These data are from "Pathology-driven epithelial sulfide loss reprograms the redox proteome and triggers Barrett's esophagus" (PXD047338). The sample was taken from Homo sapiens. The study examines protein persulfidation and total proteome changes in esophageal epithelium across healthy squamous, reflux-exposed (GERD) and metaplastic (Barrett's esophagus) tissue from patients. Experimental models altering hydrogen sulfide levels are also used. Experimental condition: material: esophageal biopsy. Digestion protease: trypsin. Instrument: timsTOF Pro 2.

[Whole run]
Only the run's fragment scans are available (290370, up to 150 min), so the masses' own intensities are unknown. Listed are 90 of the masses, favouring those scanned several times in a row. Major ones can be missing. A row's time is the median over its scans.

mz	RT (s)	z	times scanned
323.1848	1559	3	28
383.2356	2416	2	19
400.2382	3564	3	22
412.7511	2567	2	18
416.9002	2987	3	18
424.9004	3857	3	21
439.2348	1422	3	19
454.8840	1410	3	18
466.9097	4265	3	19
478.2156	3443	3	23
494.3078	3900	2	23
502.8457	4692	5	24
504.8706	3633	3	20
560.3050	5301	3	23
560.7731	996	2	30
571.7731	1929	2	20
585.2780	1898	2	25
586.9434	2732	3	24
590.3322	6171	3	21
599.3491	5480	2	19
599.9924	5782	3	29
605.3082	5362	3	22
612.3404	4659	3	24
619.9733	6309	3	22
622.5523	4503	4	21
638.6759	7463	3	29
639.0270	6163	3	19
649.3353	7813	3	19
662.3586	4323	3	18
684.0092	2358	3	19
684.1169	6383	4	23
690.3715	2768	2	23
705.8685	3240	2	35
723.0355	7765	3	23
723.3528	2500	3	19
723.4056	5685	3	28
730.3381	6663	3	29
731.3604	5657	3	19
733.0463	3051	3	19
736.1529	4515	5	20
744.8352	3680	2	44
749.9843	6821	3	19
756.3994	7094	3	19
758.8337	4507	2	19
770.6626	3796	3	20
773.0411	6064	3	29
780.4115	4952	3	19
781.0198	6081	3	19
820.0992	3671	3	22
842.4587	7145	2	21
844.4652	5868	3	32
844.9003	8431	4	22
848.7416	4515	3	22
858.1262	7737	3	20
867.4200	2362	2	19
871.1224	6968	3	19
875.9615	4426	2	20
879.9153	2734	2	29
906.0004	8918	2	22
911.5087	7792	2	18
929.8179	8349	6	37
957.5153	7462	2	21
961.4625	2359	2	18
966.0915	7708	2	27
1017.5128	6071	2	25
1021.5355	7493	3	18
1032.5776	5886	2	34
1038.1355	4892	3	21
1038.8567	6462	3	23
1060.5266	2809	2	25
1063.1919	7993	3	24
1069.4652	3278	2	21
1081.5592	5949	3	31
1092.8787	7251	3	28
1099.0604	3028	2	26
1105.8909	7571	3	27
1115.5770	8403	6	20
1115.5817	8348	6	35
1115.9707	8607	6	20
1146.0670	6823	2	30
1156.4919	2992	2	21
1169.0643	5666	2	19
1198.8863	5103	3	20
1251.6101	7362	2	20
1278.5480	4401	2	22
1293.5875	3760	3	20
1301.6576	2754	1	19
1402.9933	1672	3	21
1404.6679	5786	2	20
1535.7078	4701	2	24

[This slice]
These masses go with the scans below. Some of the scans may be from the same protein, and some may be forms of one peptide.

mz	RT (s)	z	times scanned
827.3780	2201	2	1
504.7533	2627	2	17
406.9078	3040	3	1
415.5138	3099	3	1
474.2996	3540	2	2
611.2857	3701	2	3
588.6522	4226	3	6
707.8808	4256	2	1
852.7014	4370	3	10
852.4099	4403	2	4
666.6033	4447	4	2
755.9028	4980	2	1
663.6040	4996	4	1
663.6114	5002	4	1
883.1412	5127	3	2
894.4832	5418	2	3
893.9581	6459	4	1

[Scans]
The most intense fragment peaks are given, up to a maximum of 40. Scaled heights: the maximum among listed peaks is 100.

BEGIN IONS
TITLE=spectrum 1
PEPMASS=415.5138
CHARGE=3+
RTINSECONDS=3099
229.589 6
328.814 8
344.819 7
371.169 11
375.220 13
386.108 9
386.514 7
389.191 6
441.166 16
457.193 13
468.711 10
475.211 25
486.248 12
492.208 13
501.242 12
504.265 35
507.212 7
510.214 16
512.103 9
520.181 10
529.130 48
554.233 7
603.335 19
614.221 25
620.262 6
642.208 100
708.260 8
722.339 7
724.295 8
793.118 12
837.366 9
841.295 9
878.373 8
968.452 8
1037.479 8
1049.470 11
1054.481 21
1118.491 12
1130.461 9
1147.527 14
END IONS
Ions assigned: y3 +DLK at 375.22, y4 +E at 504.27, y5 +V at 603.34, b4 at 529.13, b5 +L at 642.21, y4-H2O at 486.25, b4-NH3 at 512.10, a5 at 614.22
Proposed sequence: NM[+15.9949]QDLVEDLK with an aluminium ion in place of three protons (+23.958 Da) (unlocalised) - 40%
From: Keratin, type II cytoskeletal 6C (KRT6C, P48668) (or a close relative), a common contaminant, if the peptide is right

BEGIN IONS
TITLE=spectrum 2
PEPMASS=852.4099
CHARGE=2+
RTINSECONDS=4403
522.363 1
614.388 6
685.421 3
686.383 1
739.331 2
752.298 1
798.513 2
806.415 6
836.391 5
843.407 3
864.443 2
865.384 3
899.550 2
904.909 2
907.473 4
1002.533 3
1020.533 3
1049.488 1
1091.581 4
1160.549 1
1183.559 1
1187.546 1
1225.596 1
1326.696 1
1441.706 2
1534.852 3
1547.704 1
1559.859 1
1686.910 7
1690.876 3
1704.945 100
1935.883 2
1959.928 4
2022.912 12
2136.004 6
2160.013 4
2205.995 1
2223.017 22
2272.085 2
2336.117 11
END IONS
Ions assigned: y7 at 739.33, y11 at 1183.56, precursor-H2O^2+ at 843.41
Proposed sequence: YKDNPFSLGESFGSR - 60%
From: ADP-ribosylation factor GTPase-activating protein 2 (ARFGAP2, Q8N6H7), if the peptide is right

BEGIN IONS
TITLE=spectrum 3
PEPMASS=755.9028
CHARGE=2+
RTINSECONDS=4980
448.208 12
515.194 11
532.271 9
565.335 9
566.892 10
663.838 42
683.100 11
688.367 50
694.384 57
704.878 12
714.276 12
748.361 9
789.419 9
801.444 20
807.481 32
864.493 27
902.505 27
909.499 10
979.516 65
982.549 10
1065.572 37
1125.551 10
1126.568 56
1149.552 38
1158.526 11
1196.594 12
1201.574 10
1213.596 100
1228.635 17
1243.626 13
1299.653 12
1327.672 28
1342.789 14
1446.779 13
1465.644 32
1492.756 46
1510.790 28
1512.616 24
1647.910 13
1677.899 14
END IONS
Ions assigned: y6 at 694.38, y7 +L at 807.48, y8 +G at 864.49, y9 +N[+0.9840] at 979.52, y10 +M[+15.9949] at 1126.57, y11 +S at 1213.60, y12^2+ +L at 663.84, b5 at 532.27, precursor at 1510.79
Proposed sequence: AILSM[+15.9949]N[+0.9840]GLSYGVIR - 99%
From: Disco-interacting protein 2 homolog B (DIP2B, Q9P265)

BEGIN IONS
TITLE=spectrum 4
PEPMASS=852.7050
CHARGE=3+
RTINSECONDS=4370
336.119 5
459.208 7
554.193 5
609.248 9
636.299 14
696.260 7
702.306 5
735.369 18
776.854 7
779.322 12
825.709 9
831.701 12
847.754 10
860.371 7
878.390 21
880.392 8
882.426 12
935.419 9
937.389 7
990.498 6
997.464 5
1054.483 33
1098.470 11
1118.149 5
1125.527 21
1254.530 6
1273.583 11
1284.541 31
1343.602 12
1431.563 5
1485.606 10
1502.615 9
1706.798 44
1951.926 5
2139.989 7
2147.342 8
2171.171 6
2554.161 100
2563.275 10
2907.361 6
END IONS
Ions assigned: y12 at 1343.60, b7 at 779.32, b8 +V at 878.39, b9 +G at 935.42, b10 +Y at 1098.47, b12 +DA at 1284.54, y11-H2O at 1254.53, y16-H2O^2+ at 880.39, b8-H2O at 860.37, GYD internal at 336.12
Proposed sequence: IM[+15.9949]QSSSEVGYDAMAGDFVNM[+31.9898]VEK - 20%; else IM[+15.9949]QSSSEVGYDAM[+31.9898]AGDFVNMVEK - 10%
Positional isomers that this scan does not fully resolve.
From: 60 kDa heat shock protein, mitochondrial (HSPD1, P10809), if the peptide is right

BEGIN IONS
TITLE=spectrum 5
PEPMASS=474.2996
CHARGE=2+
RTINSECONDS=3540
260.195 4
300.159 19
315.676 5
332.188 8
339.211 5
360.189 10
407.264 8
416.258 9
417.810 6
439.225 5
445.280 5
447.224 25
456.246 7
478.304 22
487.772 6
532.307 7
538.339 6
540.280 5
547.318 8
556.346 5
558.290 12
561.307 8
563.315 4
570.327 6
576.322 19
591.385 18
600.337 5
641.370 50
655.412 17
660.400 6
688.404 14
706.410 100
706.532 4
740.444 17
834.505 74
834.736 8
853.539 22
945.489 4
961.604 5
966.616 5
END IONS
Ions assigned: y2 +LK at 260.20, y3 +F at 407.26, y4 +A at 478.30, y5 +L at 591.39, y6 +D at 706.41, y7 +K at 834.51, b6 at 688.40, LAFL internal at 445.28, DLAF internal at 447.22
Proposed sequence: LKDLAFLK - 99%
From: SLC35A4 upstream open reading frame protein (SLC35A4, L0R6Q1)

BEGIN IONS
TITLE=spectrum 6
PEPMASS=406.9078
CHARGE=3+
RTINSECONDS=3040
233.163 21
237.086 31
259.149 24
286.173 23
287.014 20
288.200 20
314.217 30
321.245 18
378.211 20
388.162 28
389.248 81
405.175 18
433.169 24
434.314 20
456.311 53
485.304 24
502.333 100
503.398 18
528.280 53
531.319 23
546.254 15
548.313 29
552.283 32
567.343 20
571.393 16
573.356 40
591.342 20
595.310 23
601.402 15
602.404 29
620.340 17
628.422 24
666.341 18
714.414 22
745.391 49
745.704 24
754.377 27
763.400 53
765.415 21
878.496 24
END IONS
Ions assigned: y5 at 595.31, y6 +A at 666.34, y7 +P at 763.40, b4 at 456.31, y7-H2O at 745.39
Proposed sequence: TLKIPAM[+31.9898]TIAK - 40%
From: 60 kDa heat shock protein, mitochondrial (HSPD1, P10809), if the peptide is right

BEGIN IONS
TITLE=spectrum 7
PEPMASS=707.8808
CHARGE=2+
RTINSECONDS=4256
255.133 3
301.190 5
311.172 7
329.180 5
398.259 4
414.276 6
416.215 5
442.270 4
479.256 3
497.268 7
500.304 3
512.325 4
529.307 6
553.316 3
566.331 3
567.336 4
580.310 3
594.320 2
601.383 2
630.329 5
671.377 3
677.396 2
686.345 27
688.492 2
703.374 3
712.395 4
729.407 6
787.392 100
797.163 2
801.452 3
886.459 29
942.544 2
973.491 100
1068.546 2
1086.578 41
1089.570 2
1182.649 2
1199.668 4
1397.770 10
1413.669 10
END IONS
Ions assigned: y6 at 686.35, y7 +T at 787.39, y8 +V at 886.46, y9 +S at 973.49, y10 +L at 1086.58, y11 +L at 1199.67, b4 at 329.18, b5 +L at 442.27, b8 +SVT at 729.41, y11-NH3 at 1182.65, b4-H2O at 311.17
Proposed sequence: GGTLLSVTGEVEPR - 90%
From: Cleavage stimulation factor subunit 2 (CSTF2, P33240) (or a close relative)

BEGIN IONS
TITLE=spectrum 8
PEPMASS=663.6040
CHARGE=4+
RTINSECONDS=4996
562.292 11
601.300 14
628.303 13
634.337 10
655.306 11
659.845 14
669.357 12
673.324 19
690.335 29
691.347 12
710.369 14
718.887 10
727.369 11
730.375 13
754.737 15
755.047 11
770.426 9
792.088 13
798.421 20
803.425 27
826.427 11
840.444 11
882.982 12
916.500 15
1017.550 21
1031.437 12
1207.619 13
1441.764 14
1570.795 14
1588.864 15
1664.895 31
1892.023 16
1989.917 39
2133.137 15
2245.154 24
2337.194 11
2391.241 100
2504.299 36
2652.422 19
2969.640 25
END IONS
Ions assigned: y6 at 690.34, y7 +L at 803.43, y8 +L at 916.50, y9 +T at 1017.55, y10 +W[+3.9949] at 1207.62, y12^2+ +TK at 718.89, y14 +LD at 1664.90, y16 +KV at 1892.02, y17^3+ +N at 669.36, y19^3+ +QQ at 754.74, y20 +E at 2391.24, y21 +L at 2504.30, y6-NH3 at 673.32, y11-NH3^2+ at 659.85, y12-NH3^2+ at 710.37, y19-NH3 at 2245.15, b5-H2O at 628.30
Proposed sequence: FLEQQNKVLDTKW[+3.9949]TLLQEQGTK - 90%
From: Keratin, type II cytoskeletal 6C (KRT6C, P48668) (or a close relative), a common contaminant

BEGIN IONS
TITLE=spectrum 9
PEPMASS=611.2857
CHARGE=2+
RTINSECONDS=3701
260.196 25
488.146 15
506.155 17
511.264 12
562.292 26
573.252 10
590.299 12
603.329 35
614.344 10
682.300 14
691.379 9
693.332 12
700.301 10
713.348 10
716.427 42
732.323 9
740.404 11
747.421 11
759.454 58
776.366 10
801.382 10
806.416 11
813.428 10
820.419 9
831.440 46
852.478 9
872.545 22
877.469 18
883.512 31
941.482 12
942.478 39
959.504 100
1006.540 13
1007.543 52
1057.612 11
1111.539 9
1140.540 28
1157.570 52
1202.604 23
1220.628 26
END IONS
Ions assigned: y2 +LK at 260.20, y5 +VED at 603.33, y6 +L at 716.43, y7 +D at 831.44, y8 +Q at 959.50, b4 at 506.16, y7-H2O at 813.43, y8-H2O at 941.48, y8-NH3 at 942.48, b4-H2O at 488.15, b6-H2O at 700.30
Proposed sequence: N[+0.9840]M[+15.9949]QDLVEDLK - 99%
From: Keratin, type II cytoskeletal 6C (KRT6C, P48668) (or a close relative), a common contaminant

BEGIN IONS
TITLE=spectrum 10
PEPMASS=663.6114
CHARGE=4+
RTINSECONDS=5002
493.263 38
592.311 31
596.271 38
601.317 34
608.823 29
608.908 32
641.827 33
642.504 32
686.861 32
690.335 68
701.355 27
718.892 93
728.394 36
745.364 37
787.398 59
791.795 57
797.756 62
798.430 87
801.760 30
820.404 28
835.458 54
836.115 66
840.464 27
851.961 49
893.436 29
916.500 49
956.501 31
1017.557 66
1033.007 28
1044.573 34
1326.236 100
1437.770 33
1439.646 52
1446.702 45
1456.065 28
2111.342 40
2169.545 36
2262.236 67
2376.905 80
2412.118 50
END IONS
Ions assigned: y6 at 690.34, y8 +LL at 916.50, y9 +T at 1017.56, y12^2+ +TKW[+3.9949] at 718.89, y19 at 2262.24, y20^3+ +E at 797.76, y21^3+ +L at 835.46
Proposed sequence: FLEQQNKVLDTKW[+3.9949]TLLQEQGTK - 35%
From: Keratin, type II cytoskeletal 6C (KRT6C, P48668) (or a close relative), a common contaminant, if the peptide is right

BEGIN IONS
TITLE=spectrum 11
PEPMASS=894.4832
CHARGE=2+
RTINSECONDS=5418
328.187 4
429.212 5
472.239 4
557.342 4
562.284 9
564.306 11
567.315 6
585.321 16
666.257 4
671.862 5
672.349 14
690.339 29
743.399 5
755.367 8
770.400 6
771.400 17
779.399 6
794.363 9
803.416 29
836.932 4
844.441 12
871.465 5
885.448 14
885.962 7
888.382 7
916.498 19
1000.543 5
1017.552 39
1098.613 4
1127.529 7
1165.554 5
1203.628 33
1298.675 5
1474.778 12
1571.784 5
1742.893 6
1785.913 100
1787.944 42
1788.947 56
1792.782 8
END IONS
Against scan 8, this peptide measures about 863.44 Da lighter. Shared peaks include that scan's y6, y7, y8 and y9.
Ions assigned: y5 at 562.28, y6 +Q at 690.34, y7 +L at 803.42, y8 +L at 916.50, y9 +T at 1017.55, y10 +W at 1203.63, b3 +VLD at 328.19, b5 +TK[+27.9949] at 585.32, b6 +W at 771.40, b9 +TLL at 1098.61, y13-H2O^2+ at 779.40, b5-H2O at 567.32, precursor-NH3^2+ at 885.96, precursor at 1787.94, precursor isotope at 1788.95
Proposed sequence: VLDTK[+27.9949]WTLLQEQGTK - 90%
From: Keratin, type II cytoskeletal 6C (KRT6C, P48668) (or a close relative), a common contaminant

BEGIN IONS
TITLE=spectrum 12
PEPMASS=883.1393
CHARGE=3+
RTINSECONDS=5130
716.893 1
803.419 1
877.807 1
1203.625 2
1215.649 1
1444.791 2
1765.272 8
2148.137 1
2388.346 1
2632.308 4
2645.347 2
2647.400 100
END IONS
Relative to scan 8, the neutral mass is about 3.99 Da lighter. Shared peaks include scan 8's y7. Shifted by that mass, divided by the ion's charge: scan 8's y10 to 1203.63, y12^2+ to 716.89.
Ions assigned: y7 at 803.42, y10 +WTL at 1203.63, y12^2+ +TK at 716.89, b10 at 1215.65, b12 +TK at 1444.79, precursor at 2647.40
Proposed sequence: FLEQQNKVLDTKWTLLQEQGTK - 60%
From: Keratin, type II cytoskeletal 6C (KRT6C, P48668) (or a close relative), a common contaminant, if the peptide is right

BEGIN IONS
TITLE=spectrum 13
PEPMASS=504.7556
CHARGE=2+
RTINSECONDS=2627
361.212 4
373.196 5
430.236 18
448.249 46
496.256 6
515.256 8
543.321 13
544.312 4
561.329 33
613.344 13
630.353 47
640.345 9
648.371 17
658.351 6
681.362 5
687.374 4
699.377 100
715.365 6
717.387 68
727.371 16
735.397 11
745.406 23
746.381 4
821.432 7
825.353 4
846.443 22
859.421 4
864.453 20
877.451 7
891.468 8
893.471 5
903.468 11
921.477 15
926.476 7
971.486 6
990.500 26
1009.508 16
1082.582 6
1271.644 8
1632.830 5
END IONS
Ions assigned: nothing assigned
Proposed sequence: none found

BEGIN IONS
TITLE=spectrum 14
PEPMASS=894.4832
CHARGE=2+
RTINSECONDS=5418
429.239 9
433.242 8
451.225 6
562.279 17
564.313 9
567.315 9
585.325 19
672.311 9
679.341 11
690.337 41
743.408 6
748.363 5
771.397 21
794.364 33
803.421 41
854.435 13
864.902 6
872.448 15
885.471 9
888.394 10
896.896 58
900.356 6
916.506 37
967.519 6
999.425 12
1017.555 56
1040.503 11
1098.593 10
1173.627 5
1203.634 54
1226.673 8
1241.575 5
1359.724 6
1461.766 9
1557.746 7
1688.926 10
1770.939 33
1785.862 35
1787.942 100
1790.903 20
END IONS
The same precursor as scan 11 and at about the same time. Recurring here: scan 11's b5, b6, y5, y6, y7, y8, y9 and y10.
Ions assigned: y4 at 433.24, y5 +E at 562.28, y6 +Q at 690.34, y7 +L at 803.42, y8 +L at 916.51, y9 +T at 1017.56, y10 +W at 1203.63, y11 +K[+27.9949] at 1359.72, b4 at 429.24, b5 +K[+27.9949] at 585.33, b6 +W at 771.40, b7 +T at 872.45, b10 +LLQ at 1226.67, b5-H2O at 567.32, b7-H2O at 854.44, b8-H2O at 967.52, a6 at 743.41, precursor-H2O^2+ at 885.47, precursor at 1787.94
Proposed sequence: VLDTK[+27.9949]WTLLQEQGTK - 90%
From: Keratin, type II cytoskeletal 6C (KRT6C, P48668) (or a close relative), a common contaminant

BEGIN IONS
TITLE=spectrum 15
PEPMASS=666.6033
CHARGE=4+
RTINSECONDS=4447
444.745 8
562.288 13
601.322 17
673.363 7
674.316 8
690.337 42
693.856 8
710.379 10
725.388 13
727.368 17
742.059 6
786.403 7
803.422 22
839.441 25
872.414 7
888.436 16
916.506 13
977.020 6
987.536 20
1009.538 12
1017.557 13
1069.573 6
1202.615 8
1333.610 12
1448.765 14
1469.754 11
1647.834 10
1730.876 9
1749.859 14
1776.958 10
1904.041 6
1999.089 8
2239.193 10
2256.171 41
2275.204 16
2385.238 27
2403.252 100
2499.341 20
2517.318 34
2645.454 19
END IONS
Compared with scan 8, this peptide measures about 12.00 Da heavier. The peaks in common include scan 8's y6, y7, y8 and y9. Shifted by that mass, divided by the ion's charge: that scan's y16 to 1904.04, y17^3+ to 673.36, y20 to 2403.25.
Ions assigned: y5 at 562.29, y6 +Q at 690.34, y7 +L at 803.42, y8 +L at 916.51, y9 +T at 1017.56, y12 +TKW[+15.9949] at 1448.77, y16 at 1904.04, y17^2+ +N at 1009.54, y17^3+ at 673.36, y20 +EQQ at 2403.25, y21^3+ +L at 839.44, b8 at 987.54, b21 at 2517.32, y7-NH3 at 786.40, y10-NH3 at 1202.62, y10-H2O^2+ at 601.32, y19-H2O at 2256.17, y20-H2O at 2385.24, y21-NH3 at 2499.34, b14-NH3 at 1730.88
Proposed sequence: FLEQQNKVLDTKW[+15.9949]TLLQEQGTK - 70%
From: Keratin, type II cytoskeletal 6C (KRT6C, P48668) (or a close relative), a common contaminant, if the peptide is right

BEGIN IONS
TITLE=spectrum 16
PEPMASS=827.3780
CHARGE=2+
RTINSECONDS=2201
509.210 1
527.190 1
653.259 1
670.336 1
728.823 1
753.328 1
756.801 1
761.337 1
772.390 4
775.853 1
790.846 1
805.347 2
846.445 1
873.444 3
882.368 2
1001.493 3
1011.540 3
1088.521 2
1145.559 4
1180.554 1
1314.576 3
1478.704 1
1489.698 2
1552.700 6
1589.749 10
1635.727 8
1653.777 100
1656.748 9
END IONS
Ions assigned: y7 at 772.39, y8 +T at 873.44, y9 +Q at 1001.49, y10 +S at 1088.52, y11 +G at 1145.56, y14 +PM[+15.9949]Y at 1552.70, b4 at 509.21, b6 +GS at 653.26, b8 +QT at 882.37
Proposed sequence: TPM[+15.9949]YGSQTPLQDGSR - 90%
From: Transcription elongation factor SPT5 (SUPT5H, O00267)

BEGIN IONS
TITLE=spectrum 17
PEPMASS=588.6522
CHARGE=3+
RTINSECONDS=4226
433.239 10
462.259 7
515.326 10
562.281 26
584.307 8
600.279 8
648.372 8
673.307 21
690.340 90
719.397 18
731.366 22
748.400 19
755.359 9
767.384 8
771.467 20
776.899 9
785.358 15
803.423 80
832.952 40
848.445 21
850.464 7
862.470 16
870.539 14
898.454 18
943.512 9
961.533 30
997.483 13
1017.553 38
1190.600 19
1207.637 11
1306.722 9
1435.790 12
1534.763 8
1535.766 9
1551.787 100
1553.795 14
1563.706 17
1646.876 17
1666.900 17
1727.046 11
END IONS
Relative to scan 8, the neutral mass is about 887.45 Da lighter. Shared peaks include that scan's y6, y7, y9 and y10.
Ions assigned: y4 at 433.24, y5 +E at 562.28, y6 +Q at 690.34, y7 +L at 803.42, y9 +TL at 1017.55, y10 +W[+3.9949] at 1207.64, y13 +DTK at 1551.79, b7 at 848.45, b8 +L at 961.53, y6-NH3 at 673.31, y10-NH3 at 1190.60, y13-NH3 at 1534.76, y14-H2O at 1646.88, y13-NH3 isotope at 1535.77
Proposed sequence: VLDTKW[+3.9949]TLLQEQGTK - 90%
From: Keratin, type II cytoskeletal 6C (KRT6C, P48668) (or a close relative), a common contaminant

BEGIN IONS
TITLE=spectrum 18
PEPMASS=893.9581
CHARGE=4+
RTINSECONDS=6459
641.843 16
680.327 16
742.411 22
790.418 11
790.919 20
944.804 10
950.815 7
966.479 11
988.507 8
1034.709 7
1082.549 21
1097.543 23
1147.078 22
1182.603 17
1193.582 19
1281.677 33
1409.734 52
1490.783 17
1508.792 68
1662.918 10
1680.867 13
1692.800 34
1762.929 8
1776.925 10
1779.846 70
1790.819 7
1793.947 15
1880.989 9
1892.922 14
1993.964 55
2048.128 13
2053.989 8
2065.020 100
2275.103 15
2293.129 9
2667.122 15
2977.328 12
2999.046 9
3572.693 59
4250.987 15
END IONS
Ions assigned: y6 at 680.33, y16 at 1692.80, y17 +S at 1779.85, y18 +I at 1892.92, y19 +T at 1993.96, y20 +A at 2065.02, y21^2+ +V at 1082.55, b7 at 742.41, b10 +PEE at 1097.54, b12 +IA at 1281.68, b13 +Q at 1409.73, b14 +V at 1508.79, b15^2+ +A at 790.42, b16 +T at 1680.87, b17 +I at 1793.95, b18 +S at 1880.99, y22-NH3 at 2275.10, b11-NH3 at 1193.58, b14-H2O at 1490.78, b17-NH3 at 1776.93, b15^2+ isotope at 790.92
Proposed sequence: QSKPVTTPEEIAQVATISAN[+0.9840]GDKEIGNIISDAM[+15.9949]K - 75%; else QSKPVTTPEEIAQVATISANGDKEIGN[+0.9840]IISDAM[+15.9949]K - 10%
Positional isomers that this scan does not fully resolve.
From: 60 kDa heat shock protein, mitochondrial (HSPD1, P10809)

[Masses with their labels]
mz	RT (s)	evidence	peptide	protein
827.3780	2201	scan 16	TPM[+15.9949]YGSQTPLQDGSR	SUPT5H
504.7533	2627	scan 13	no label	-
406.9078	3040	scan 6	TLKIPAM[+31.9898]TIAK (only a guess)	HSPD1, if the peptide is right
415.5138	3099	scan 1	NM[+15.9949]QDLVEDLK plus an aluminium ion in place of three protons (+23.958 Da), site not determined (only a guess)	KRT6C (or a close relative), a contaminant, if the peptide is right
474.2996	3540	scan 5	LKDLAFLK	SLC35A4
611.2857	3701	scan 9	N[+0.9840]M[+15.9949]QDLVEDLK	KRT6C (or a close relative), a contaminant
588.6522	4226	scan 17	VLDTKW[+3.9949]TLLQEQGTK	KRT6C (or a close relative), a contaminant
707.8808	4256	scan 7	GGTLLSVTGEVEPR	CSTF2 (or a close relative)
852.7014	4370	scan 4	IM[+15.9949]QSSSEVGYDAMAGDFVNM[+31.9898]VEK (only a guess)	HSPD1, if the peptide is right
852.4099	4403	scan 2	YKDNPFSLGESFGSR (uncertain)	ARFGAP2, if the peptide is right
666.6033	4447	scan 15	FLEQQNKVLDTKW[+15.9949]TLLQEQGTK (uncertain)	KRT6C (or a close relative), a contaminant, if the peptide is right
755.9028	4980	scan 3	AILSM[+15.9949]N[+0.9840]GLSYGVIR	DIP2B
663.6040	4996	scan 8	FLEQQNKVLDTKW[+3.9949]TLLQEQGTK	KRT6C (or a close relative), a contaminant
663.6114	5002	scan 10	FLEQQNKVLDTKW[+3.9949]TLLQEQGTK (only a guess)	KRT6C (or a close relative), a contaminant, if the peptide is right
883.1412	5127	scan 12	FLEQQNKVLDTKWTLLQEQGTK (uncertain)	KRT6C (or a close relative), a contaminant, if the peptide is right
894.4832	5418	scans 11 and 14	VLDTK[+27.9949]WTLLQEQGTK	KRT6C (or a close relative), a contaminant
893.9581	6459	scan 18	QSKPVTTPEEIAQVATISAN[+0.9840]GDKEIGNIISDAM[+15.9949]K (site uncertain)	HSPD1

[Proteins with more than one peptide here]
- Scans 8, 9, 11, 14 and 17: 3 peptides of Keratin, type II cytoskeletal 6C (KRT6C, P48668), a common contaminant. These scans cover residues 183-204 and 241-250 of its 564 residues. Each could also come from a close relative. Scans 1, 10, 12 and 15 may belong here too.